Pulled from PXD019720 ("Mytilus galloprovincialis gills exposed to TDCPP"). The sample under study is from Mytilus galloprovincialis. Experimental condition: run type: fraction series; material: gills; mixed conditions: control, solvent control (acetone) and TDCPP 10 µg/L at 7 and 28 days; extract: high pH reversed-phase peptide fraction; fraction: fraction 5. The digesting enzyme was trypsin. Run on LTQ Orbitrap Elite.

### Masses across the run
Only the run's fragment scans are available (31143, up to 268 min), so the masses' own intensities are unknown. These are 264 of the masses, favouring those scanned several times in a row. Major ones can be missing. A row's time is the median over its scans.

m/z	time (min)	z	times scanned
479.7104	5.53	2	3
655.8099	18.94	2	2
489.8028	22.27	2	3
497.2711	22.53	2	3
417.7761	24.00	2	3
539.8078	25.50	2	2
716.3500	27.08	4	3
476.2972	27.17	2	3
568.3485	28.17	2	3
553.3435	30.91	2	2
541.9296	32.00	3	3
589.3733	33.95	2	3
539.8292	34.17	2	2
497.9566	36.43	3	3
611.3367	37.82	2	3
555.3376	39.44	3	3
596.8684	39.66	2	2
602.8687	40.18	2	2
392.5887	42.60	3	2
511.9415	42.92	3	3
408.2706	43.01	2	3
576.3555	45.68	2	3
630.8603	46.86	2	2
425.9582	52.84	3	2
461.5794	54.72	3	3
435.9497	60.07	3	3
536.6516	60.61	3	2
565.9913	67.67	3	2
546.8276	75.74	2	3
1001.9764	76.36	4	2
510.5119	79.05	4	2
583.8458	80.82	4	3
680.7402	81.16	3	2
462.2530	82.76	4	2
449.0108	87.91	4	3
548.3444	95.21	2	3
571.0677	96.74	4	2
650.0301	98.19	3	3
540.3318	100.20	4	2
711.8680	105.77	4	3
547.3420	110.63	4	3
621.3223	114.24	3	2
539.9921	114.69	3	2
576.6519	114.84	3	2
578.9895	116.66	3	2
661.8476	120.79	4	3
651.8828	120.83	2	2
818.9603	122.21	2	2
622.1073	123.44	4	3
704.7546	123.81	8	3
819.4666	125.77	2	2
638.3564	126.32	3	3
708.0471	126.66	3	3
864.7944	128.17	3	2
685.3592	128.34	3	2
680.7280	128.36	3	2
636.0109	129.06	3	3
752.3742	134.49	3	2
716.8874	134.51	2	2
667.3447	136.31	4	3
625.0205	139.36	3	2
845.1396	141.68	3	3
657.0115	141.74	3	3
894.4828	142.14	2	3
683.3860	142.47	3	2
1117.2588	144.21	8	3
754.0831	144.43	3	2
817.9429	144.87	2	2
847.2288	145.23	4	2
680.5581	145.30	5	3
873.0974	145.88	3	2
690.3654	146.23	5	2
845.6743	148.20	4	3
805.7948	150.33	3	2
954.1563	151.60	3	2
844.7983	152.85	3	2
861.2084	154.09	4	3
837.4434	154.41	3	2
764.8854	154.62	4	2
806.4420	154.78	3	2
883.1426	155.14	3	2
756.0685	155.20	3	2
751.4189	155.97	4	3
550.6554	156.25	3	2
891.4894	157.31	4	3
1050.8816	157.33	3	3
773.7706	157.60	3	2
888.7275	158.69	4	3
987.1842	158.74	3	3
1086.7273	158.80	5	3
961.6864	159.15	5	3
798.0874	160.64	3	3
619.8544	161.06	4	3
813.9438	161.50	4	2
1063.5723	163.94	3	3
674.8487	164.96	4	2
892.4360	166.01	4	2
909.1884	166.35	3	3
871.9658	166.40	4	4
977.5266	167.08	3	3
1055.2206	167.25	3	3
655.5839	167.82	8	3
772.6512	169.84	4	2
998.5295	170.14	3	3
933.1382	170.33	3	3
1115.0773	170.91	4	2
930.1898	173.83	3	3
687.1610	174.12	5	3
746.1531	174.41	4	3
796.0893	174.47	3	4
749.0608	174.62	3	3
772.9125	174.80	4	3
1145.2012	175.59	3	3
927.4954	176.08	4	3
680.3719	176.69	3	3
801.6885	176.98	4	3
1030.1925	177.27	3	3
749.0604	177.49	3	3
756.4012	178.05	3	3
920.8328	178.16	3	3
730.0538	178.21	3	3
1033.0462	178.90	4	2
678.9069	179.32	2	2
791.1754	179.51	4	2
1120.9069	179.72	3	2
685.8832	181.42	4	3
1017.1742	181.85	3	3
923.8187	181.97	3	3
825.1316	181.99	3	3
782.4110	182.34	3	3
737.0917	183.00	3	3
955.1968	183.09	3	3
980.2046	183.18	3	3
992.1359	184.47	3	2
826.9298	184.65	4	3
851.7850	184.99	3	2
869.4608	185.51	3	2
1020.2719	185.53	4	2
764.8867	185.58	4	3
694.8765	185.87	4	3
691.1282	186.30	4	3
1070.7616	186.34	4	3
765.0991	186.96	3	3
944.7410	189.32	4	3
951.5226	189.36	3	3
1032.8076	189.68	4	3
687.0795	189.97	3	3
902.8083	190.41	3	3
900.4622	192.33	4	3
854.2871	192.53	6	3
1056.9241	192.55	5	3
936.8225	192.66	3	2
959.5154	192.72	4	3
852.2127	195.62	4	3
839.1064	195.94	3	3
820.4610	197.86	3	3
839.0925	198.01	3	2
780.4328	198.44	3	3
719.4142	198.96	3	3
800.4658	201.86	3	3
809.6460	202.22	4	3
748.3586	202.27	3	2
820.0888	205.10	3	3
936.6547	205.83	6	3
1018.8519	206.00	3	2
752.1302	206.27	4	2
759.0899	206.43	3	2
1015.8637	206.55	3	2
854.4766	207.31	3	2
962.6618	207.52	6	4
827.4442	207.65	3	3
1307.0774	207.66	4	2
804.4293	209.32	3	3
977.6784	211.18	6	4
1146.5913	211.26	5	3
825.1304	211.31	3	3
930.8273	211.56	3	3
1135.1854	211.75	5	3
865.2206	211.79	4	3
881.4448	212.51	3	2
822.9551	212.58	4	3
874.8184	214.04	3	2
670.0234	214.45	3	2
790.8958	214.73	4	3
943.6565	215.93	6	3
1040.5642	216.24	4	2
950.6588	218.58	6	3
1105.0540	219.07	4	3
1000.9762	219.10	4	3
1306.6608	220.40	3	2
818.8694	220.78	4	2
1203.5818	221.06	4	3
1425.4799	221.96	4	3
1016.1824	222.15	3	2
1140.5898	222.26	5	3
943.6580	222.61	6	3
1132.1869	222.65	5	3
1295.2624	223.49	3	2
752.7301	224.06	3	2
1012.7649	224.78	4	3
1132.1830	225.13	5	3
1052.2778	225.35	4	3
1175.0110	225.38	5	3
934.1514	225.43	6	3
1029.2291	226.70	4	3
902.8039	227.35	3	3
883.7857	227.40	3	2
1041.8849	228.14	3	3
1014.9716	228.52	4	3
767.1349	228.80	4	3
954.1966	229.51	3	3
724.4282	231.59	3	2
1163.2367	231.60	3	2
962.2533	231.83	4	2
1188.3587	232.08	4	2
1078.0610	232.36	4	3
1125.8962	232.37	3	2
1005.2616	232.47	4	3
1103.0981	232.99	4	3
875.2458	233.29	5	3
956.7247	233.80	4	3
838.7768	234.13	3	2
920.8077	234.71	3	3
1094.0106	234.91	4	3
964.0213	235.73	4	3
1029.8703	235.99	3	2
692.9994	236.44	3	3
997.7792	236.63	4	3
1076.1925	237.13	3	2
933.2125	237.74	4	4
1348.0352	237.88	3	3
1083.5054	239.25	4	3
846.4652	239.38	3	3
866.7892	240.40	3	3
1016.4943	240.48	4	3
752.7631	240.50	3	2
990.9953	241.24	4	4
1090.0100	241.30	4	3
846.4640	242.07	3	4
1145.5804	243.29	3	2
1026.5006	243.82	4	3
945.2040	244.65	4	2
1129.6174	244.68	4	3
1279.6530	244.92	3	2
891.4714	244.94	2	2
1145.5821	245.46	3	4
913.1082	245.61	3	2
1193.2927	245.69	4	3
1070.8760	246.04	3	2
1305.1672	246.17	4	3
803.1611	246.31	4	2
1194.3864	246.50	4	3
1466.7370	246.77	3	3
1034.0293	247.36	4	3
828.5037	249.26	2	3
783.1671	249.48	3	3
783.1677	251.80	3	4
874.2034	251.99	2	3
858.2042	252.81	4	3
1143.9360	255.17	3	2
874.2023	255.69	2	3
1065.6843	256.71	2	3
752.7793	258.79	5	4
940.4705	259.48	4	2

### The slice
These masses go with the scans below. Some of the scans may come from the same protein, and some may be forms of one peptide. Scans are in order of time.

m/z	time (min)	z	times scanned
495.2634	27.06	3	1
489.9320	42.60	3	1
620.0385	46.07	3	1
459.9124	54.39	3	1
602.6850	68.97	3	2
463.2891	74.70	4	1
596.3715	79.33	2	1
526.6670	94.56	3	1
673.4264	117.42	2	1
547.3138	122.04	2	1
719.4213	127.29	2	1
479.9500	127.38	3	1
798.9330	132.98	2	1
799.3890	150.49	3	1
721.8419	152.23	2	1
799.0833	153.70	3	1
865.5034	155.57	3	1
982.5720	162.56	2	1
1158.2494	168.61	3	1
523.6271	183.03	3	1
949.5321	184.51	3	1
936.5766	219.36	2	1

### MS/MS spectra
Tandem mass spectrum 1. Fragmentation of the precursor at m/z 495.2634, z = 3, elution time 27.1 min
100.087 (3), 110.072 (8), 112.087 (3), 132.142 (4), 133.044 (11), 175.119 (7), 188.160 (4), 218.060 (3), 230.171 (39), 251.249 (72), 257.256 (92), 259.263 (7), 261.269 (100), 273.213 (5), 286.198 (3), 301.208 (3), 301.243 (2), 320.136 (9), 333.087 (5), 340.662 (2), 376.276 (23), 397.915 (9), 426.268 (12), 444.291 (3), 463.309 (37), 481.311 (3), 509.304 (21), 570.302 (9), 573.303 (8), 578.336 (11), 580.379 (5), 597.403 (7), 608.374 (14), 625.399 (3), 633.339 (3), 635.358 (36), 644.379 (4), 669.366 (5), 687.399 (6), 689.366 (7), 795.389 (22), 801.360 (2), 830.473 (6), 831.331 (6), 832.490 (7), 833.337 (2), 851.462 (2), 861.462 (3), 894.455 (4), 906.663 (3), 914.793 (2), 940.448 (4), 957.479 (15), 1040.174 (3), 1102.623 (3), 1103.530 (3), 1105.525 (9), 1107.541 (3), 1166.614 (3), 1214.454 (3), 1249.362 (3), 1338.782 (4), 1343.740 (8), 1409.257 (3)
Explained peaks:
| m/z | ion |
|---|---|
| 376.28 | y1 |
| 463.31 | y2 |
| 578.34 | y3 |
| 635.36 | y4 |
| 795.39 | y5 |
| 894.46 | y6 |
| 426.27 | b2-NH3 |
| 573.30 | b3-NH3 |
| 625.40 | b4-CH4SO |
| 957.48 | b7-CH4SO |
| 333.09 | internal C[Carbamidomethyl]GD |
| 112.09 | imm R-NH3 |
| 133.04 | imm C(cam) |
| 230.17 | tag ion |
First choice: [TMT6plex]-RGM[Oxidation]VC[Carbamidomethyl]GDSK[TMT6plex]
Match probability: 99%
Protein: Elongation factor 1-alpha (EF1-alpha, Q6BD10)

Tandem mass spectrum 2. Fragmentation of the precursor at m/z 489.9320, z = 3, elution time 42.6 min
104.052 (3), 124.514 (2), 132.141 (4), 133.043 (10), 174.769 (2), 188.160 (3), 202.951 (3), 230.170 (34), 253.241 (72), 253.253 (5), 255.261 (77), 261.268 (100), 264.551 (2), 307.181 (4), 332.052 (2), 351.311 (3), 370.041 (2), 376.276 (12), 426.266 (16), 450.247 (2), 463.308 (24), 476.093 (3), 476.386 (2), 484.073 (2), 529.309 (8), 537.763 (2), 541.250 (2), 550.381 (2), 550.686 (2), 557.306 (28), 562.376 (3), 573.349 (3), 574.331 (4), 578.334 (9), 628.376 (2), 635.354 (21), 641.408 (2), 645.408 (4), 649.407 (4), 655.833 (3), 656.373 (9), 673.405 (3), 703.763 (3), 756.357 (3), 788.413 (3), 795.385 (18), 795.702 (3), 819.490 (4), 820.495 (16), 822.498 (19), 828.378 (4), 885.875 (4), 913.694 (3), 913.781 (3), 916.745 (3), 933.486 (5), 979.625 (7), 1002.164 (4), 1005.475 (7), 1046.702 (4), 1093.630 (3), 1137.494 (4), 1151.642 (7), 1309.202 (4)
Against scan 1, the neutral mass is about 15.99 Da lighter. The peaks in common include that scan's y1, y2, y3, y4 and y5.
Explained peaks:
| m/z | ion |
|---|---|
| 376.28 | y1 |
| 463.31 | y2 |
| 578.33 | y3 |
| 635.35 | y4 |
| 795.39 | y5 |
| 574.33 | b3 |
| 673.41 | b4 |
| 1005.48 | b7 |
| 426.27 | b2-NH3 |
| 557.31 | b3-NH3 |
| 656.37 | b4-NH3 |
| 645.41 | a4 |
| 104.05 | imm M |
| 133.04 | imm C(cam) |
| 230.17 | tag ion |
First choice: [TMT6plex]-RGMVC[Carbamidomethyl]GDSK[TMT6plex]
Match probability: 99%
Protein: Elongation factor 1-alpha (EF1-alpha, Q6BD10)

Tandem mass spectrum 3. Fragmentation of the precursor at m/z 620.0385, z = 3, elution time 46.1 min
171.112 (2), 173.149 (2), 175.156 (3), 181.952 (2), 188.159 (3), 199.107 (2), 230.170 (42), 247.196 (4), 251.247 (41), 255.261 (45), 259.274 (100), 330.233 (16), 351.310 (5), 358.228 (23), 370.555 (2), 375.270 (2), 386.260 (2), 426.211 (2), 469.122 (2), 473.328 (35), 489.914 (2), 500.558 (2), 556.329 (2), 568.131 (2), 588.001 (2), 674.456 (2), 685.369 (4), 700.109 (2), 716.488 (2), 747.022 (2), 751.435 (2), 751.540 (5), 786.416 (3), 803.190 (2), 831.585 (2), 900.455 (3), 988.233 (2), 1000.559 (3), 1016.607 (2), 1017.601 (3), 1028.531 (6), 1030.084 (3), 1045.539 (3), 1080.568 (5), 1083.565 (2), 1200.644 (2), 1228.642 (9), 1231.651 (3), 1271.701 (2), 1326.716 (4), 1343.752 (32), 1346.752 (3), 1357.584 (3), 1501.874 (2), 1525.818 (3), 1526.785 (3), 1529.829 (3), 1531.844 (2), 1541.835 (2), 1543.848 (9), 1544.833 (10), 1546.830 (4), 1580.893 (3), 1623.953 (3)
Explained peaks:
| m/z | ion |
|---|---|
| 473.33 | y2 |
| 358.23 | b1 |
| 556.33 | b3 |
| 685.37 | b4 |
| 786.42 | b5 |
| 900.46 | b6 |
| 1028.53 | b7 |
| 330.23 | a1 |
| 230.17 | tag ion |
First choice: [TMT6plex]-QPTETNQK[TMT6plex]PK[TMT6plex]
Match probability: 99%
Protein: PH domain-containing protein (MGAL_10B044939, A0A8B6BZI0)

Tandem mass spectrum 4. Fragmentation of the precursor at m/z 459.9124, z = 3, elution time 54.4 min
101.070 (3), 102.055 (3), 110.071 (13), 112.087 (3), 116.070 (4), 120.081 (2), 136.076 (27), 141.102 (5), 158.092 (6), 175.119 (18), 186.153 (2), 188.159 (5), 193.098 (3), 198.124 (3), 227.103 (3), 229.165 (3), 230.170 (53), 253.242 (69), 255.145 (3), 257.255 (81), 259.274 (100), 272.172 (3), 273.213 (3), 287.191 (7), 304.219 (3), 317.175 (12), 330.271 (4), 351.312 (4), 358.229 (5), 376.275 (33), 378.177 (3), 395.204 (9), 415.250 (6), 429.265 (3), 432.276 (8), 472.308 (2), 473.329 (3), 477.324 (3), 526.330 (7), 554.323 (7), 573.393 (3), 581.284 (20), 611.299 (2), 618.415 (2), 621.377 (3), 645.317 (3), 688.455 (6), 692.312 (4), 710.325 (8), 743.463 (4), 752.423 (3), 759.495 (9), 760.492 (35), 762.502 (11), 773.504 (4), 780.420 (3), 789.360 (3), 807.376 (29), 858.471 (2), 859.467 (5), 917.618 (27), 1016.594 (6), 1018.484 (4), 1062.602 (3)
Explained peaks:
| m/z | ion |
|---|---|
| 175.12 | y1 |
| 395.20 | y3 |
| 581.28 | y4 |
| 710.33 | y5 |
| 807.38 | y6 |
| 287.19 | b1 |
| 415.25 | b2 |
| 158.09 | y1-NH3 |
| 378.18 | y3-NH3 |
| 692.31 | y5-H2O |
| 789.36 | y6-H2O |
| 554.32 | b3-NH3 |
| 780.42 | b5-NH3 |
| 101.07 | imm Q |
| 102.06 | imm E |
| 112.09 | imm R-NH3 |
| 136.08 | imm Y |
| 230.17 | tag ion |
First choice: [TMT6plex]-GQRPEWGYR
Match probability: 99%
Protein: Myosin I (MGAL_10B026150, A0A8B6C0N6)

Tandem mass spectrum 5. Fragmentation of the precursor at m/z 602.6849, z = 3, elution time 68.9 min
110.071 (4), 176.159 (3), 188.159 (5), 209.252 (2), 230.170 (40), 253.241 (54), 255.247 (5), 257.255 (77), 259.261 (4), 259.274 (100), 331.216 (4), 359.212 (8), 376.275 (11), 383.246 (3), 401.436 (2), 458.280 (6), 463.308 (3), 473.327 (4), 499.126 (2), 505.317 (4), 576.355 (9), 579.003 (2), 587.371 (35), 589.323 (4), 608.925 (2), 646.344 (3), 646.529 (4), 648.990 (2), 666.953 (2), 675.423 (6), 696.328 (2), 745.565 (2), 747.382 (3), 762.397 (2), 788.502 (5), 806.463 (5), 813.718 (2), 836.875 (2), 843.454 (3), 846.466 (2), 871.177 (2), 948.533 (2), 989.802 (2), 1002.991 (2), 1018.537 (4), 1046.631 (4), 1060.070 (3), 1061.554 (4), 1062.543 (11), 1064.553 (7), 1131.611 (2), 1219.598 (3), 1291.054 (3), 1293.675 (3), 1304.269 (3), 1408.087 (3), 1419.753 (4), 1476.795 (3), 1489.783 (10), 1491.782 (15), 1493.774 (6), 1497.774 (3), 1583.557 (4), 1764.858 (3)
Explained peaks:
| m/z | ion |
|---|---|
| 376.28 | y1 |
| 505.32 | y2 |
| 576.36 | y3 |
| 675.42 | y4 |
| 806.46 | y5 |
| 1018.54 | y7 |
| 788.50 | b3 |
| 1131.61 | b6 |
| 230.17 | tag ion |
First choice: [TMT6plex]-K[TMT6plex]SNPDMVAEK[TMT6plex]
Match probability: 90%
Protein: PH domain-containing protein (MGAL_10B044939, A0A8B6BZI0)

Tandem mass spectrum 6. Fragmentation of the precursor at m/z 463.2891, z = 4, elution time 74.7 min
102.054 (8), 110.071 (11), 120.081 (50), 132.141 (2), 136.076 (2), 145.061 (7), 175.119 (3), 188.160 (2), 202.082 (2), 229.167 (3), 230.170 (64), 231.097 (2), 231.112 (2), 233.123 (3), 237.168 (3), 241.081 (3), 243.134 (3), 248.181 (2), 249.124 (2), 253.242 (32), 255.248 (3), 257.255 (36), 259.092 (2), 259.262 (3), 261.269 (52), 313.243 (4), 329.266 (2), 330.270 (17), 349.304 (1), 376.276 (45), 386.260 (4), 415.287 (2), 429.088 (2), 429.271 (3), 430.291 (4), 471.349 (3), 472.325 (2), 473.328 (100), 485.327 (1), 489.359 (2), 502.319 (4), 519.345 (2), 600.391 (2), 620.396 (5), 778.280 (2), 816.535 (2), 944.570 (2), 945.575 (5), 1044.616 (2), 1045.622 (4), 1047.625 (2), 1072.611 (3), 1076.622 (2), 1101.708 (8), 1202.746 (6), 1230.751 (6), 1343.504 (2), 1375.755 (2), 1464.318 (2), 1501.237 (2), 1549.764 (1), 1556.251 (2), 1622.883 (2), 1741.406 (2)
Explained peaks:
| m/z | ion |
|---|---|
| 376.28 | y1 |
| 473.33 | y2 |
| 237.17 | y2 2+ |
| 620.40 | y3 |
| 145.06 | b2 |
| 502.32 | b3 |
| 430.29 | b4 2+ |
| 1101.71 | b6 |
| 1230.75 | b7 |
| 1202.75 | a7 |
| 231.10 | internal EE-CO |
| 241.08 | internal EE-H2O |
| 243.13 | internal LE |
| 259.09 | internal EE |
| 415.29 | internal GK[TMT6plex] |
| 471.35 | internal K[TMT6plex]L |
| 600.39 | internal K[TMT6plex]LE |
| 102.05 | imm E |
| 120.08 | imm F |
| 230.17 | tag ion |
First choice: SGK[TMT6plex]K[TMT6plex]LEEFPK[TMT6plex]
Match probability: 99%
Protein: Elongation factor 1-alpha (EF1-alpha, Q6BD10)

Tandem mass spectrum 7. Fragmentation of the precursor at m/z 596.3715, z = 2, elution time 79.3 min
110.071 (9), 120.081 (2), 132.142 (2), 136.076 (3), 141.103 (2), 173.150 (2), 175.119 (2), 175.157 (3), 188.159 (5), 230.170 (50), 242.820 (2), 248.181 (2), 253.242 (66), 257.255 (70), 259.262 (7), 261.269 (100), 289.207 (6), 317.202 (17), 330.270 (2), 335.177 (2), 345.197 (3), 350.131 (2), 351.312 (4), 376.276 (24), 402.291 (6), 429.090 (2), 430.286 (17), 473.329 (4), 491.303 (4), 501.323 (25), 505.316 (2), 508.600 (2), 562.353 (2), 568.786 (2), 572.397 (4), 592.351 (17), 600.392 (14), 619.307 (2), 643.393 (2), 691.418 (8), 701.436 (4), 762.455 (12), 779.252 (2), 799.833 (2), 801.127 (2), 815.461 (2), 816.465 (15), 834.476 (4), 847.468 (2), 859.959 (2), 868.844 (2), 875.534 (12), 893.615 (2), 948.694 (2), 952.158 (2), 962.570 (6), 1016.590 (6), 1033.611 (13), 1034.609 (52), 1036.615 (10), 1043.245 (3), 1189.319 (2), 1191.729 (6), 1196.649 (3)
Explained peaks:
| m/z | ion |
|---|---|
| 376.28 | y1 |
| 491.30 | y2 |
| 592.35 | y3 |
| 691.42 | y4 |
| 762.46 | y5 |
| 875.53 | y6 |
| 317.20 | b1 |
| 430.29 | b2 |
| 501.32 | b3 |
| 600.39 | b4 |
| 701.44 | b5 |
| 816.47 | b6 |
| 289.21 | a1 |
| 402.29 | a2 |
| 473.33 | a3 |
| 572.40 | a4 |
| 1191.73 | p |
| 230.17 | tag ion |
First choice: [TMT6plex]-SIAVTDK[TMT6plex]
Match probability: 99%
Protein: Myosin I (MGAL_10B026150, A0A8B6C0N6)

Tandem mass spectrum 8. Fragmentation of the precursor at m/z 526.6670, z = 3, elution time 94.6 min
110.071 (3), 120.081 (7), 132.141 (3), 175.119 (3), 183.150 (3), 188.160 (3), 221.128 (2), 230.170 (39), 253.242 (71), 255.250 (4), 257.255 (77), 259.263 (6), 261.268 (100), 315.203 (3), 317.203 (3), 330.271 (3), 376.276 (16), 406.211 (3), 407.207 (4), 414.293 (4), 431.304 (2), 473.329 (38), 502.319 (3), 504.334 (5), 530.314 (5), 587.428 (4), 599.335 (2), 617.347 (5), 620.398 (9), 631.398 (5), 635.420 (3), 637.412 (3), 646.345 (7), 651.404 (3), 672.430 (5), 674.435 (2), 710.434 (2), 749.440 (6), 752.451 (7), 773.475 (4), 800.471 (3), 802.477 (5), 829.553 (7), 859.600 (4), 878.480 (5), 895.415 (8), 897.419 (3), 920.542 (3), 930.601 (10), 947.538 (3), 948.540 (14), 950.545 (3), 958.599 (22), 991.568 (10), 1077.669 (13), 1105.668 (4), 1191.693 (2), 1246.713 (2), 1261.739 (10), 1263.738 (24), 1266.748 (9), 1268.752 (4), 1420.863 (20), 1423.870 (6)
Relative to scan 6, the neutral mass is about 272.15 Da lighter. Shared peaks include that scan's y1, y2 and y3. Shifted by that mass: that scan's b6 to 829.55 (b3 here), b7 to 958.60 (b4 here).
Explained peaks:
| m/z | ion |
|---|---|
| 376.28 | y1 |
| 473.33 | y2 |
| 620.40 | y3 |
| 749.44 | y4 |
| 878.48 | y5 |
| 991.57 | y6 |
| 587.43 | b1 |
| 829.55 | b3 |
| 958.60 | b4 |
| 1105.67 | b5 |
| 930.60 | a4 |
| 1077.67 | a5 |
| 120.08 | imm F |
| 230.17 | tag ion |
First choice: [TMT6plex]-K[TMT6plex]LEEFPK[TMT6plex]
Match probability: 99%
Protein: Elongation factor 1-alpha (EF1-alpha, Q6BD10)

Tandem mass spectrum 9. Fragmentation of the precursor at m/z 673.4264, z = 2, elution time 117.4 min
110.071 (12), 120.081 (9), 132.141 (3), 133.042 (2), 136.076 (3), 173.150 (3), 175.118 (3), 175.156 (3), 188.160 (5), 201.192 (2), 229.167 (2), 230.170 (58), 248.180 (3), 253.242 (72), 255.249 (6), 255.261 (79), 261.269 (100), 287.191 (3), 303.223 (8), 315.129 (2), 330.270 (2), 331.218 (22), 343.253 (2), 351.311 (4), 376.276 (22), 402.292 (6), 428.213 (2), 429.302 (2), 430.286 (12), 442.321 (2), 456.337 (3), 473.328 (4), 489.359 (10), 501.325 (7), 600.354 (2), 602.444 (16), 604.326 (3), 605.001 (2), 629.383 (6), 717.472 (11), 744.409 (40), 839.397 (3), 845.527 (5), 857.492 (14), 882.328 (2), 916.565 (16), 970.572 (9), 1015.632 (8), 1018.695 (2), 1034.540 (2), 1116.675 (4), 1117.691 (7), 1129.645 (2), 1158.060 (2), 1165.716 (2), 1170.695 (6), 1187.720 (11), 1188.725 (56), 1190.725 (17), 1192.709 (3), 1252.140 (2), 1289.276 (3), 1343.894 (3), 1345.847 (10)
Explained peaks:
| m/z | ion |
|---|---|
| 376.28 | y1 |
| 489.36 | y2 |
| 602.44 | y3 |
| 717.47 | y4 |
| 845.53 | y5 |
| 916.57 | y6 |
| 1015.63 | y7 |
| 331.22 | b1 |
| 430.29 | b2 |
| 501.33 | b3 |
| 629.38 | b4 |
| 744.41 | b5 |
| 857.49 | b6 |
| 970.57 | b7 |
| 303.22 | a1 |
| 402.29 | a2 |
| 473.33 | a3 |
| 1345.85 | p |
| 315.13 | internal AQD |
| 428.21 | internal AQDL |
| 230.17 | tag ion |
First choice: [TMT6plex]-TVAQDLLK[TMT6plex]
Match probability: 99%
Protein: Myosin I (MGAL_10B026150, A0A8B6C0N6)

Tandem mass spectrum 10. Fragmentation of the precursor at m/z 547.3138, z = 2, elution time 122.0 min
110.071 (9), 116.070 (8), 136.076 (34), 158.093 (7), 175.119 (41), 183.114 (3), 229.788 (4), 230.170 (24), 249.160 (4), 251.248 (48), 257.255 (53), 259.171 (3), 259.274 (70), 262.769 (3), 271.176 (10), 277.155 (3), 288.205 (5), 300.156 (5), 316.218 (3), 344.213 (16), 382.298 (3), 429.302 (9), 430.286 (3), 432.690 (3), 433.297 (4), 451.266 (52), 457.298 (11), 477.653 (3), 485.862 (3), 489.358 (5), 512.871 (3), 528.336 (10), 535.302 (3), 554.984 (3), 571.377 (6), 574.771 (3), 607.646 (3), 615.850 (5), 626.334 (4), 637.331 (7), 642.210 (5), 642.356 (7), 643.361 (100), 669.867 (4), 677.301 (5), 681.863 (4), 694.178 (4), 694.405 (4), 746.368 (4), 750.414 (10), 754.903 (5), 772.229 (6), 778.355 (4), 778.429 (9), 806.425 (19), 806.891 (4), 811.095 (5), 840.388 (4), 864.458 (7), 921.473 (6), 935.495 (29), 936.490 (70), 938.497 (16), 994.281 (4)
Explained peaks:
| m/z | ion |
|---|---|
| 175.12 | y1 |
| 288.21 | y2 |
| 451.27 | y3 |
| 637.33 | y5 |
| 750.41 | y6 |
| 344.21 | b1 |
| 457.30 | b2 |
| 528.34 | b3 |
| 643.36 | b4 |
| 806.43 | b5 |
| 158.09 | y1-NH3 |
| 271.18 | y2-NH3 |
| 626.33 | b4-NH3 |
| 316.22 | a1 |
| 429.30 | a2 |
| 778.43 | a5 |
| 249.16 | internal YL-CO |
| 277.16 | internal YL |
| 300.16 | internal LAD |
| 136.08 | imm Y |
| 230.17 | tag ion |
First choice: [TMT6plex]-NLADYLR
Match probability: 98%
Protein: Proteasome subunit beta (MGAL_10B071292, A0A8B6CK07)

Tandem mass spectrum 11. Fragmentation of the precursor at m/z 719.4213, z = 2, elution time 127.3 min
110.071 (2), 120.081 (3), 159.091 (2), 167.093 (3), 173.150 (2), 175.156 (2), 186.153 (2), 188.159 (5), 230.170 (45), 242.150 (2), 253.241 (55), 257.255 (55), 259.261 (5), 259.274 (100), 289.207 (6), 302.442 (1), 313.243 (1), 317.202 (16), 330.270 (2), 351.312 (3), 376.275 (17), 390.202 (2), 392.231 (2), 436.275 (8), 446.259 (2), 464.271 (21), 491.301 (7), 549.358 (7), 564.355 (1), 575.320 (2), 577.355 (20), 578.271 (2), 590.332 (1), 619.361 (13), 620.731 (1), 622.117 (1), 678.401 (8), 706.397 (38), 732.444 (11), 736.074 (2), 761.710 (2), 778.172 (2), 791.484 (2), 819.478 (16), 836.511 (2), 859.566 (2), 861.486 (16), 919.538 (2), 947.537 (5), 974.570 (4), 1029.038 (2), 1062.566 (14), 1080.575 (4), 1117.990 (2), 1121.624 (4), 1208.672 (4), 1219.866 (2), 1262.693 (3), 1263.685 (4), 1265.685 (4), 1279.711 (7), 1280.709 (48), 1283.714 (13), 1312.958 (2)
Explained peaks:
| m/z | ion |
|---|---|
| 376.28 | y1 |
| 491.30 | y2 |
| 619.36 | y3 |
| 732.44 | y4 |
| 861.49 | y5 |
| 974.57 | y6 |
| 317.20 | b1 |
| 464.27 | b2 |
| 577.36 | b3 |
| 706.40 | b4 |
| 819.48 | b5 |
| 947.54 | b6 |
| 1062.57 | b7 |
| 446.26 | b2-H2O |
| 289.21 | a1 |
| 436.28 | a2 |
| 549.36 | a3 |
| 678.40 | a4 |
| 791.48 | a5 |
| 919.54 | a6 |
| 390.20 | internal FIE |
| 120.08 | imm F |
| 230.17 | tag ion |
First choice: [TMT6plex]-SFIELQDK[TMT6plex]
Match probability: 99%
Protein: Phenylalanyl-tRNA synthetase beta chain (MGAL_10B005185, A0A8B6HDM8)

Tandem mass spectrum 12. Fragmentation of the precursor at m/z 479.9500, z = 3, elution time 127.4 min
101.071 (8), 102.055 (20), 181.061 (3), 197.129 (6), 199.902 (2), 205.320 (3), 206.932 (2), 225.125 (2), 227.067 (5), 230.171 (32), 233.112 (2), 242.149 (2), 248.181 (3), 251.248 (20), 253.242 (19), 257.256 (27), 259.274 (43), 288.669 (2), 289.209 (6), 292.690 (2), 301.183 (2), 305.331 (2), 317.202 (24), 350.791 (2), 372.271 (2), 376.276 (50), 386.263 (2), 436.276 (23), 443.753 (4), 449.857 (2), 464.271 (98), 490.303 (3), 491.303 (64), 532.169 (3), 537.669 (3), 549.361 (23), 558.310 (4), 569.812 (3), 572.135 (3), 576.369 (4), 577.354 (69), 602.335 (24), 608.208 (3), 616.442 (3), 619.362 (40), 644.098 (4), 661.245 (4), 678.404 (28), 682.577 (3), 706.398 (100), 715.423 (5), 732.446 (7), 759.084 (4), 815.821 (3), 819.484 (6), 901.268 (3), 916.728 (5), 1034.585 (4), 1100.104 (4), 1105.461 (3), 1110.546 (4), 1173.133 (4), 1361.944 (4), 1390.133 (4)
Same neutral mass as scan 11, at another charge and at about the same time. Recurring here: that scan's b2, b3, b4, b5, y1, y2, y3 and y4.
Explained peaks:
| m/z | ion |
|---|---|
| 376.28 | y1 |
| 491.30 | y2 |
| 619.36 | y3 |
| 732.45 | y4 |
| 317.20 | b1 |
| 464.27 | b2 |
| 577.35 | b3 |
| 706.40 | b4 |
| 819.48 | b5 |
| 602.34 | y3-NH3 |
| 301.18 | y3-H2O 2+ |
| 715.42 | y4-NH3 |
| 289.21 | a1 |
| 436.28 | a2 |
| 549.36 | a3 |
| 678.40 | a4 |
| 242.15 | internal LQ |
| 101.07 | imm Q |
| 102.06 | imm E |
| 230.17 | tag ion |
First choice: [TMT6plex]-SFIELQDK[TMT6plex]
Match probability: 99%
Protein: Phenylalanyl-tRNA synthetase beta chain (MGAL_10B005185, A0A8B6HDM8)

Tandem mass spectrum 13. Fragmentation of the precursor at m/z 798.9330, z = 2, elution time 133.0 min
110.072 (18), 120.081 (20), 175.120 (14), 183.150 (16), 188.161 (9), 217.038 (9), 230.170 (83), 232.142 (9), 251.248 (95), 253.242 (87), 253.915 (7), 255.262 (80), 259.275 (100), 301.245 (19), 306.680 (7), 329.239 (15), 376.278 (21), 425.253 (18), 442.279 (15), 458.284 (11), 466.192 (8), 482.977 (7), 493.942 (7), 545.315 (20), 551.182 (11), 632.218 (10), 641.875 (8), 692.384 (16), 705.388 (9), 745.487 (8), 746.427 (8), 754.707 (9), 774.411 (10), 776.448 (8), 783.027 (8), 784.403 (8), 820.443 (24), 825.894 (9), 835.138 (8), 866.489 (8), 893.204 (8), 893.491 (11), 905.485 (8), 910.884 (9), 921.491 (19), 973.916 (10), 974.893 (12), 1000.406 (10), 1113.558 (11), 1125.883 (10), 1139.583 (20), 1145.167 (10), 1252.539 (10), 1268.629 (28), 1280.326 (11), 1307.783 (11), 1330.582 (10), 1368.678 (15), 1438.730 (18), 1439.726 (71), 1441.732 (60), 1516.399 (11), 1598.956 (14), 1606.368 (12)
Explained peaks:
| m/z | ion |
|---|---|
| 175.12 | y1 |
| 232.14 | y2 |
| 442.28 | y4 |
| 905.49 | y8 |
| 1139.58 | y10 |
| 1268.63 | y11 |
| 329.24 | b1 |
| 458.28 | b2 |
| 545.32 | b3 |
| 692.38 | b4 |
| 820.44 | b5 |
| 921.49 | b6 |
| 425.25 | y4-NH3 |
| 301.25 | a1 |
| 893.49 | a6 |
| 120.08 | imm F |
| 230.17 | tag ion |
First choice: [TMT6plex]-VESFQTYAPLGR
Match probability: 99%
Protein: Elongation factor 1-alpha (EF1-alpha, Q6BD10)

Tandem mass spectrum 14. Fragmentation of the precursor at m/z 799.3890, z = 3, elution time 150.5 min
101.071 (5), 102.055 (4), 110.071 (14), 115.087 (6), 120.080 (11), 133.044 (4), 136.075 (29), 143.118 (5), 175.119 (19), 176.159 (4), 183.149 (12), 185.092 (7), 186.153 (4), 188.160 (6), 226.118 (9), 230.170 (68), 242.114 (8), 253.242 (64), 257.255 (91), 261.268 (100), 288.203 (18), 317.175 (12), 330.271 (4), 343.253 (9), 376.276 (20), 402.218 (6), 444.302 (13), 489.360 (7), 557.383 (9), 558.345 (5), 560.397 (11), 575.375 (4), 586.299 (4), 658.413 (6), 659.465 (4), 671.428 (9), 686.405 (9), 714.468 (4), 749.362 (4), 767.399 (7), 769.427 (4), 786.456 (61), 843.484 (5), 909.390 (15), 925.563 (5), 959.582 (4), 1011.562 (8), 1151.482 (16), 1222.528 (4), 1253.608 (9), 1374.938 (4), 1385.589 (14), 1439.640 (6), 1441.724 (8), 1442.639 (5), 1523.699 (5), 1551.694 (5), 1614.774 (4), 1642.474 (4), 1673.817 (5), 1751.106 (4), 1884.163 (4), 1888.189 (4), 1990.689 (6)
Explained peaks:
| m/z | ion |
|---|---|
| 175.12 | y1 |
| 586.30 | y4 |
| 749.36 | y5 |
| 909.39 | y6 |
| 1151.48 | y8 |
| 1222.53 | y9 |
| 1385.59 | y10 |
| 343.25 | b1 |
| 444.30 | b2 |
| 557.38 | b3 |
| 671.43 | b4 |
| 786.46 | b5 |
| 1011.56 | b7 |
| 769.43 | b5-NH3 |
| 101.07 | imm Q |
| 120.08 | imm F |
| 133.04 | imm C(cam) |
| 136.08 | imm Y |
| 230.17 | tag ion |
First choice: [TMT6plex]-LTINDPQYANQC[Carbamidomethyl]YYFTR
Match probability: 99%
Protein: PH domain-containing protein (MGAL_10B044939, A0A8B6BZI0)

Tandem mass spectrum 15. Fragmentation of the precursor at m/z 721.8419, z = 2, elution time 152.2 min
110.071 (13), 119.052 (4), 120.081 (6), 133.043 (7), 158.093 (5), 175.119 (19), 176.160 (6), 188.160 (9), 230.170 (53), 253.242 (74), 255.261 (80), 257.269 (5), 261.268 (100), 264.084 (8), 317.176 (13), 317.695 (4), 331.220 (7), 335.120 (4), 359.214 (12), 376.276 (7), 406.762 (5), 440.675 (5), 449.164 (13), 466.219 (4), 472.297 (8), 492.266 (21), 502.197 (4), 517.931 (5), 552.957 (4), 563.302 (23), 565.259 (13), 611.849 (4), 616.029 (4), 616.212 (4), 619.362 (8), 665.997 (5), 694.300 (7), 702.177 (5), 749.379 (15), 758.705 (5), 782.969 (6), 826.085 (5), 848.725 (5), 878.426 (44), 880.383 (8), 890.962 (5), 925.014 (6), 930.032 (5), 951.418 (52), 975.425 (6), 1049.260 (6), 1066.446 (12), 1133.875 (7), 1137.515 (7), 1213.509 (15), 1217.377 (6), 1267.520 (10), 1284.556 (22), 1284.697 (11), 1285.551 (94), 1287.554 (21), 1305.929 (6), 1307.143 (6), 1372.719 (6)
Explained peaks:
| m/z | ion |
|---|---|
| 175.12 | y1 |
| 565.26 | y4 |
| 694.30 | y5 |
| 880.38 | y6 |
| 951.42 | y7 |
| 1066.45 | y8 |
| 492.27 | b2 |
| 563.30 | b3 |
| 749.38 | b4 |
| 878.43 | b5 |
| 1137.52 | b7 |
| 158.09 | y1-NH3 |
| 449.16 | y3-NH3 |
| 502.20 | internal DAWE |
| 120.08 | imm F |
| 133.04 | imm C(cam) |
| 230.17 | tag ion |
First choice: [TMT6plex]-FDAWEVC[Carbamidomethyl]MR
Match probability: 99%
Protein: Ornithine aminotransferase (MGAL_10B065576, A0A8B6GMH2)

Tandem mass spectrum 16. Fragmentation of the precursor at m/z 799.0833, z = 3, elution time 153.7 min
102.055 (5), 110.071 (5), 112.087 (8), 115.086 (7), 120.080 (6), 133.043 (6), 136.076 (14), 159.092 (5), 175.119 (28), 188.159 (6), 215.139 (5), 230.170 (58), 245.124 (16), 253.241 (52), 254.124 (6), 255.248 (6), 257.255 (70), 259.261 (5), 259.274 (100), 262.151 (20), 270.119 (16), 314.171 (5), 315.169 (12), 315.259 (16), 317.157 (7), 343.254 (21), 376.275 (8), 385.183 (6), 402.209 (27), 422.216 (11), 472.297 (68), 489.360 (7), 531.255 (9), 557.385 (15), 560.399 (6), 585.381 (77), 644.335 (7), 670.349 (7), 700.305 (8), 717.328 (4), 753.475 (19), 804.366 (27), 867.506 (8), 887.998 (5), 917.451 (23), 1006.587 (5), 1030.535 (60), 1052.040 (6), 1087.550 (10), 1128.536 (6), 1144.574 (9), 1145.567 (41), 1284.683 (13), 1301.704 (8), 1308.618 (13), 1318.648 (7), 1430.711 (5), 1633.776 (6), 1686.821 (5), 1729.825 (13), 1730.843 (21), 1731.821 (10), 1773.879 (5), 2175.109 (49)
Explained peaks:
| m/z | ion |
|---|---|
| 175.12 | y1 |
| 262.15 | y2 |
| 343.25 | b1 |
| 472.30 | b2 |
| 585.38 | b3 |
| 753.48 | b5 |
| 867.51 | b6 |
| 1301.70 | b9 |
| 245.12 | y2-NH3 |
| 402.21 | y4-CH4SO |
| 531.26 | y5-CH4SO |
| 644.34 | y6-CH4SO |
| 804.37 | y7-CH4SO |
| 917.45 | y8-CH4SO |
| 1030.54 | y9-CH4SO |
| 1145.57 | y10-CH4SO |
| 1308.62 | y11-CH4SO |
| 1006.59 | b7-NH3 |
| 1284.68 | b9-NH3 |
| 315.26 | a1 |
| 557.39 | a3 |
| 717.33 | internal PANRYD |
| 102.06 | imm E |
| 112.09 | imm R-NH3 |
| 133.04 | imm C(cam) |
| 136.08 | imm Y |
| 230.17 | tag ion |
First choice: [TMT6plex]-IEIPANRYDLLC[Carbamidomethyl]IEGM[Oxidation]SR
Match probability: 90%
Protein: Phenylalanyl-tRNA synthetase beta chain (MGAL_10B005185, A0A8B6HDM8)

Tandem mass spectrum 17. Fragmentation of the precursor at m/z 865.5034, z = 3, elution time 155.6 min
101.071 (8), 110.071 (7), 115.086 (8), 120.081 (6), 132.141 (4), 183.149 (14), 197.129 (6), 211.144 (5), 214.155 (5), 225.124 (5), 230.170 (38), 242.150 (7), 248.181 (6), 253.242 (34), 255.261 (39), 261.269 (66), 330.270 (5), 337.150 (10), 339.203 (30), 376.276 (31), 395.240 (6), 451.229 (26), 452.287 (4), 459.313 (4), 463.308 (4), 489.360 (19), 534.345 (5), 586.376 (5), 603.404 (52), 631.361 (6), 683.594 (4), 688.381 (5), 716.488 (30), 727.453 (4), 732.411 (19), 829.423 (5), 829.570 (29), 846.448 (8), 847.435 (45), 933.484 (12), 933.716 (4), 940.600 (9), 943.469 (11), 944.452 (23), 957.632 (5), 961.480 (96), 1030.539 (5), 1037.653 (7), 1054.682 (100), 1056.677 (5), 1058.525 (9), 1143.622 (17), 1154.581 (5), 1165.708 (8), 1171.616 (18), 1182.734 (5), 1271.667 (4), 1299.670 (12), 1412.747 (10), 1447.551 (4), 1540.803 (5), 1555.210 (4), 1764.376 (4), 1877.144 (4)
Explained peaks:
| m/z | ion |
|---|---|
| 376.28 | y1 |
| 489.36 | y2 |
| 603.40 | y3 |
| 716.49 | y4 |
| 829.57 | y5 |
| 957.63 | y6 |
| 1054.68 | y7 |
| 1182.73 | y8 |
| 631.36 | b4 |
| 732.41 | b5 |
| 847.44 | b6 |
| 961.48 | b7 |
| 1058.53 | b8 |
| 1171.62 | b9 |
| 1299.67 | b10 |
| 1412.75 | b11 |
| 1540.80 | b12 |
| 586.38 | y3-NH3 |
| 940.60 | y6-NH3 |
| 1037.65 | y7-NH3 |
| 1165.71 | y8-NH3 |
| 829.42 | b6-H2O |
| 943.47 | b7-H2O |
| 944.45 | b7-NH3 |
| 1154.58 | b9-NH3 |
| 933.48 | a7 |
| 1030.54 | a8 |
| 1143.62 | a9 |
| 183.15 | internal PI-CO |
| 211.14 | internal PI |
| 214.16 | internal IQ-CO |
| 242.15 | internal IQ |
| 339.20 | internal PIQ |
| 452.29 | internal PIQL |
| 459.31 | internal TK[TMT6plex] |
| 688.38 | internal K[TMT6plex]TDN |
| 101.07 | imm Q |
| 230.17 | tag ion |
First choice: DGTK[TMT6plex]TDNPIQLQPQLINLK[TMT6plex]
Match probability: 99%
Protein: Integrin beta (MGAL_10B081460, A0A8B6DS00)

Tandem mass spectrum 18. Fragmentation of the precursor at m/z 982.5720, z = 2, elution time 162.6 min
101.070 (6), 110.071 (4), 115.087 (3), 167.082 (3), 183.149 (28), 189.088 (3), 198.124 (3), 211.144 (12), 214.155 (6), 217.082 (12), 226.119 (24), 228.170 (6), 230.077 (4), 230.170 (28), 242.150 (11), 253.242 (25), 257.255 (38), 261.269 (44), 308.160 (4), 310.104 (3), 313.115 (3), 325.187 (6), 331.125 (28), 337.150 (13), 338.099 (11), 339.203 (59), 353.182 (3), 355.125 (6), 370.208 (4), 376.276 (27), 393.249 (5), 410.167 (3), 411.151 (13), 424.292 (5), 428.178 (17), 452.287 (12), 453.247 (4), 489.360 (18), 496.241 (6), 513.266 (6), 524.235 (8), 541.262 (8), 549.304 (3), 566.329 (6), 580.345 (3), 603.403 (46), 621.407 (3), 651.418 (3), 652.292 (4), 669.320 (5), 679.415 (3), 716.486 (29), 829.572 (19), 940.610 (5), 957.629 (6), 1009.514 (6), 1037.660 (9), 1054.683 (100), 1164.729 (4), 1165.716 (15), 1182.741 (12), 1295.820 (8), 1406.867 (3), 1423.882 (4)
Relative to scan 17, the neutral mass is about 630.36 Da lighter. Shared peaks include that scan's y1, y2, y3, y4, y5, y6, y7 and y8. Moved by the same mass: scan 17's b6 to 217.08 (b2 here), b7 to 331.13 (b3 here), b9 to 541.26 (b5 here), b10 to 669.32 (b6 here).
Explained peaks:
| m/z | ion |
|---|---|
| 376.28 | y1 |
| 489.36 | y2 |
| 603.40 | y3 |
| 716.49 | y4 |
| 829.57 | y5 |
| 957.63 | y6 |
| 1054.68 | y7 |
| 1182.74 | y8 |
| 1295.82 | y9 |
| 1423.88 | y10 |
| 217.08 | b2 |
| 331.13 | b3 |
| 428.18 | b4 |
| 541.26 | b5 |
| 669.32 | b6 |
| 940.61 | y6-NH3 |
| 1037.66 | y7-NH3 |
| 1165.72 | y8-NH3 |
| 1406.87 | y10-NH3 |
| 313.12 | b3-H2O |
| 410.17 | b4-H2O |
| 411.15 | b4-NH3 |
| 524.24 | b5-NH3 |
| 652.29 | b6-NH3 |
| 189.09 | a2 |
| 513.27 | a5 |
| 183.15 | internal PI-CO |
| 198.12 | internal QP-CO |
| 211.14 | internal PI |
| 214.16 | internal IQ-CO |
| 226.12 | internal QP |
| 230.08 | internal DN |
| 242.15 | internal IQ |
| 325.19 | internal NPI |
| 339.20 | internal PIQ |
| 370.21 | internal QLQ |
| 452.29 | internal PIQL |
| 453.25 | internal NPIQ |
| 566.33 | internal PQLIN |
| 580.35 | internal PIQLQ |
| 679.42 | internal PQLINL |
| 101.07 | imm Q |
| 230.17 | tag ion |
First choice: TDNPIQLQPQLINLK[TMT6plex]
Match probability: 99%
Protein: Integrin beta (MGAL_10B081460, A0A8B6DS00)

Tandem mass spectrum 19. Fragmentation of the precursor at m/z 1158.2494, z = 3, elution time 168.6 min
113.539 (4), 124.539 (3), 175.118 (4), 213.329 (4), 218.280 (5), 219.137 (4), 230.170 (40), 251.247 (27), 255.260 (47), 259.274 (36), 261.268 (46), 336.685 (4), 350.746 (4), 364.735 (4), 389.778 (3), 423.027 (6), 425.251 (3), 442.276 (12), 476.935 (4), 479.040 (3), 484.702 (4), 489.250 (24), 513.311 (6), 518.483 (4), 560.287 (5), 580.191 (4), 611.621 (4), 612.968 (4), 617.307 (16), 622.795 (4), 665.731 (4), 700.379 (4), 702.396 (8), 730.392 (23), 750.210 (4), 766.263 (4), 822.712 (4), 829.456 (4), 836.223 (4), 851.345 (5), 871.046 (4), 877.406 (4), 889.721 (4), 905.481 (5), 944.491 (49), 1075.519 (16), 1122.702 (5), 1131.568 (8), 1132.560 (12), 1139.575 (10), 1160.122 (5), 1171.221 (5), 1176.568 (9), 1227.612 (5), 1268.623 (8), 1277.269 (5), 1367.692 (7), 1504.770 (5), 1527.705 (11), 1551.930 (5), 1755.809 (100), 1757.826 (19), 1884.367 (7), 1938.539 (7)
Compared with scan 13, the neutral mass is about 1875.87 Da heavier. Shared peaks include that scan's y1, y4, y8, y10 and y11.
Explained peaks:
| m/z | ion |
|---|---|
| 175.12 | y1 |
| 442.28 | y4 |
| 513.31 | y5 |
| 905.48 | y8 |
| 1139.58 | y10 |
| 1268.62 | y11 |
| 1367.69 | y12 |
| 1527.71 | y13 |
| 1755.81 | y15 |
| 489.25 | b3 |
| 560.29 | b4 |
| 617.31 | b5 |
| 730.39 | b6 |
| 829.46 | b7 |
| 944.49 | b8 |
| 1075.52 | b9 |
| 1176.57 | b10 |
| 425.25 | y4-NH3 |
| 702.40 | a6 |
| 230.17 | tag ion |
First choice: [TMT6plex]-SGDAGIVDMTPSK[TMT6plex]PMC[Carbamidomethyl]VESFQTYAPLGR
Match probability: 99%
Protein: Elongation factor 1-alpha (EF1-alpha, Q6BD10)

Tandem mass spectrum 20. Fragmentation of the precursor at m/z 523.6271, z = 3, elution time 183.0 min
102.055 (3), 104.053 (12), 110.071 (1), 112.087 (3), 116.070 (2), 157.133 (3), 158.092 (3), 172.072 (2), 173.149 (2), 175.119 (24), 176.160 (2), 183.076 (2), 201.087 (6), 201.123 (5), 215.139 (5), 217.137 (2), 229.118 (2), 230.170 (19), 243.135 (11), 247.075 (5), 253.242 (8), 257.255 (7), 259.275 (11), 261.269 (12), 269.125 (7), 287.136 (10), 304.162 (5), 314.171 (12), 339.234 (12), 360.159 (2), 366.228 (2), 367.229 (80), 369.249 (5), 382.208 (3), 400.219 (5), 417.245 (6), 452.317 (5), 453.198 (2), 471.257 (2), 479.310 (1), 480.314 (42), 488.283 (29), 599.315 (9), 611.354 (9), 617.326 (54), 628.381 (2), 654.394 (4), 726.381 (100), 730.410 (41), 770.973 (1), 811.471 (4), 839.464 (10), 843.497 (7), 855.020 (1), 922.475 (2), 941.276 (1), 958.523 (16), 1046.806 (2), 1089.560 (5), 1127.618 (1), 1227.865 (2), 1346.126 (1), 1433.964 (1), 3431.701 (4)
Explained peaks:
| m/z | ion |
|---|---|
| 175.12 | y1 |
| 304.16 | y2 |
| 417.25 | y3 |
| 488.28 | y4 |
| 617.33 | y5 |
| 730.41 | y6 |
| 843.50 | y7 |
| 958.52 | y8 |
| 1089.56 | y9 |
| 367.23 | b1 |
| 480.31 | b2 |
| 611.35 | b3 |
| 726.38 | b4 |
| 839.46 | b5 |
| 158.09 | y1-NH3 |
| 287.14 | y2-NH3 |
| 400.22 | y3-NH3 |
| 471.26 | y4-NH3 |
| 599.32 | y5-H2O |
| 339.23 | a1 |
| 452.32 | a2 |
| 811.47 | a5 |
| 183.08 | internal EA-H2O |
| 201.09 | internal EA |
| 201.12 | internal DI-CO |
| 215.14 | internal LE-CO |
| 229.12 | internal DI |
| 243.14 | internal LE |
| 247.08 | internal MD |
| 314.17 | internal LEA |
| 360.16 | internal IMD |
| 102.06 | imm E |
| 104.05 | imm M |
| 110.07 | imm H |
| 112.09 | imm R-NH3 |
| 230.17 | tag ion |
First choice: [TMT6plex]-HIMDILEALER
Match probability: 99%
Protein: Uncharacterized protein (MGAL_10B041017, A0A8B6F4A9)

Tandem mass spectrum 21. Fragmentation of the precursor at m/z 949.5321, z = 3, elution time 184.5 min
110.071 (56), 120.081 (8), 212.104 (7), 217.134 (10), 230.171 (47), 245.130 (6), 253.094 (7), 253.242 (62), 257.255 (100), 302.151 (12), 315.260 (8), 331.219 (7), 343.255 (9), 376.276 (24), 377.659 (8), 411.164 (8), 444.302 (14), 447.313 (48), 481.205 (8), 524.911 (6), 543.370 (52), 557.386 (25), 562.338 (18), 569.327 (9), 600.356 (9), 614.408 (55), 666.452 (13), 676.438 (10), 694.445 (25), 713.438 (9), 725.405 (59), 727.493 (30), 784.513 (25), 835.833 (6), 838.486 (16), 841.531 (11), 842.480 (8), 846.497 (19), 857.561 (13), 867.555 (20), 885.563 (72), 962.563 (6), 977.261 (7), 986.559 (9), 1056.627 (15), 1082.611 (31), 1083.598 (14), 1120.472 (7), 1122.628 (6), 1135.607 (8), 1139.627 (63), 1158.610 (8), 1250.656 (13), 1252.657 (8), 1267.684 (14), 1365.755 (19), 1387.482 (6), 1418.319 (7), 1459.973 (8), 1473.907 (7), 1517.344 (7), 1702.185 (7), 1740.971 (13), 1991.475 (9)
Explained peaks:
| m/z | ion |
|---|---|
| 376.28 | y1 |
| 447.31 | y2 |
| 562.34 | y3 |
| 725.41 | y4 |
| 838.49 | y5 |
| 1082.61 | y7 |
| 1139.63 | y8 |
| 1267.68 | y9 |
| 331.22 | b1 |
| 444.30 | b2 |
| 543.37 | b3 |
| 614.41 | b4 |
| 727.49 | b5 |
| 784.51 | b6 |
| 885.56 | b7 |
| 569.33 | b9 2+ |
| 1365.76 | b11 |
| 1250.66 | y9-NH3 |
| 867.56 | b7-H2O |
| 857.56 | a7 |
| 217.13 | internal PF-CO |
| 245.13 | internal PF |
| 253.09 | internal HD |
| 302.15 | internal GPF |
| 411.16 | internal GTHD |
| 481.21 | internal HDLD |
| 110.07 | imm H |
| 120.08 | imm F |
| 230.17 | tag ion |
First choice: [TMT6plex]-TLVAIGTHDLDTIQGPFIYDAK[TMT6plex]
Match probability: 99%
Protein: Phenylalanyl-tRNA synthetase beta chain (MGAL_10B005185, A0A8B6HDM8)

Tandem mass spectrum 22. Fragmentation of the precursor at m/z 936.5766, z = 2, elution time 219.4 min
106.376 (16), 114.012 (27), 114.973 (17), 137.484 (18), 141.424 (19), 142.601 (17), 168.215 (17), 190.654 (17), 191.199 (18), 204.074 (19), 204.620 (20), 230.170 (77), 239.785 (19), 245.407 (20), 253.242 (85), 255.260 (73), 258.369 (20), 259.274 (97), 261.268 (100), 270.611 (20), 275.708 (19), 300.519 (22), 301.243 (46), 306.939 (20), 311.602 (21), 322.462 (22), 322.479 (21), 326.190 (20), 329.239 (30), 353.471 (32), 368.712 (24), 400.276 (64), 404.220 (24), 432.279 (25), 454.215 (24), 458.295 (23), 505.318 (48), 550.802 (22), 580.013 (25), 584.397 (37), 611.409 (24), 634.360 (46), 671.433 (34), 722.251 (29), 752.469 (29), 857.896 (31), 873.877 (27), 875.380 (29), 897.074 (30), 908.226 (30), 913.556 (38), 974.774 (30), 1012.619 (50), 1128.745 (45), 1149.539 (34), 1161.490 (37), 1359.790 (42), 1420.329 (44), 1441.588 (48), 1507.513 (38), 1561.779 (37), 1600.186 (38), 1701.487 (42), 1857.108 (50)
Explained peaks:
| m/z | ion |
|---|---|
| 505.32 | y2 |
| 634.36 | y3 |
| 1359.79 | y10 |
| 329.24 | b1 |
| 400.28 | b2 |
| 584.40 | b4 |
| 671.43 | b5 |
| 913.56 | b7 |
| 1012.62 | b8 |
| 301.24 | a1 |
| 230.17 | tag ion |
First choice: [TMT6plex]-VAIASLEVLLEEK[TMT6plex]
Match probability: 99%
Protein: Ornithine aminotransferase (MGAL_10B065576, A0A8B6GMH2)

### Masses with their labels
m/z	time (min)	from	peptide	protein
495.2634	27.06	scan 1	[TMT6plex]-RGM[Oxidation]VC[Carbamidomethyl]GDSK[TMT6plex]	EF1-alpha
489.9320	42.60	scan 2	[TMT6plex]-RGMVC[Carbamidomethyl]GDSK[TMT6plex]	EF1-alpha
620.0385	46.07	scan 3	[TMT6plex]-QPTETNQK[TMT6plex]PK[TMT6plex]	PH domain-containing protein (A0A8B6BZI0)
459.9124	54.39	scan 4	[TMT6plex]-GQRPEWGYR	Myosin I (A0A8B6C0N6)
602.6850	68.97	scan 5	[TMT6plex]-K[TMT6plex]SNPDMVAEK[TMT6plex]	PH domain-containing protein (A0A8B6BZI0)
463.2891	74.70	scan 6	SGK[TMT6plex]K[TMT6plex]LEEFPK[TMT6plex]	EF1-alpha
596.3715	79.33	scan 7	[TMT6plex]-SIAVTDK[TMT6plex]	Myosin I (A0A8B6C0N6)
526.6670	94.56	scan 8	[TMT6plex]-K[TMT6plex]LEEFPK[TMT6plex]	EF1-alpha
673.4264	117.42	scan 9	[TMT6plex]-TVAQDLLK[TMT6plex]	Myosin I (A0A8B6C0N6)
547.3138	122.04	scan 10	[TMT6plex]-NLADYLR	Proteasome subunit beta (A0A8B6CK07)
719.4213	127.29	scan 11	[TMT6plex]-SFIELQDK[TMT6plex]	Phenylalanyl-tRNA synthetase beta chain (A0A8B6HDM8)
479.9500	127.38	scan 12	[TMT6plex]-SFIELQDK[TMT6plex]	Phenylalanyl-tRNA synthetase beta chain (A0A8B6HDM8)
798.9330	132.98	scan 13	[TMT6plex]-VESFQTYAPLGR	EF1-alpha
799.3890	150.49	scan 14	[TMT6plex]-LTINDPQYANQC[Carbamidomethyl]YYFTR	PH domain-containing protein (A0A8B6BZI0)
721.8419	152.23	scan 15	[TMT6plex]-FDAWEVC[Carbamidomethyl]MR	Ornithine aminotransferase (A0A8B6GMH2)
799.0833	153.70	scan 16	[TMT6plex]-IEIPANRYDLLC[Carbamidomethyl]IEGM[Oxidation]SR	Phenylalanyl-tRNA synthetase beta chain (A0A8B6HDM8)
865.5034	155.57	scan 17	DGTK[TMT6plex]TDNPIQLQPQLINLK[TMT6plex]	Integrin beta (A0A8B6DS00)
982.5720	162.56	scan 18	TDNPIQLQPQLINLK[TMT6plex]	Integrin beta (A0A8B6DS00)
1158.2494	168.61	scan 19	[TMT6plex]-SGDAGIVDMTPSK[TMT6plex]PMC[Carbamidomethyl]VESFQTYAPLGR	EF1-alpha
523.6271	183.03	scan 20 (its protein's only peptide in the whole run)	[TMT6plex]-HIMDILEALER	Uncharacterized protein (A0A8B6F4A9) (rests on one peptide)
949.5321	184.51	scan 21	[TMT6plex]-TLVAIGTHDLDTIQGPFIYDAK[TMT6plex]	Phenylalanyl-tRNA synthetase beta chain (A0A8B6HDM8)
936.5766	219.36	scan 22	[TMT6plex]-VAIASLEVLLEEK[TMT6plex]	Ornithine aminotransferase (A0A8B6GMH2)

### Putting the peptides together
- Scans 1, 2, 6, 8, 13 and 19: 5 peptides of Elongation factor 1-alpha (EF1-alpha, Q6BD10). These scans cover residues 322-330, 383-392 and 396-423 of its 462 residues.
- Scans 3, 5 and 14: 3 peptides of PH domain-containing protein (MGAL_10B044939, A0A8B6BZI0). These scans cover residues 34-43, 219-235 and 465-474 of its 710 residues.
- Scans 4, 7 and 9: 3 peptides of Myosin I (MGAL_10B026150, A0A8B6C0N6). These scans cover residues 1520-1536 and 1591-1597 of its 1721 residues.
- Scans 11, 12, 16 and 21: 3 peptides of Phenylalanyl-tRNA synthetase beta chain (MGAL_10B005185, A0A8B6HDM8). These scans cover residues 55-72, 127-134 and 144-165 of its 206 residues.
- Scans 15 and 22: 2 peptides of Ornithine aminotransferase (MGAL_10B065576, A0A8B6GMH2). These scans cover residues 326-338 and 380-388 of its 432 residues.
- Scans 17 and 18: 2 peptides of Integrin beta (MGAL_10B081460, A0A8B6DS00). These scans cover residues 97-115 of its 503 residues.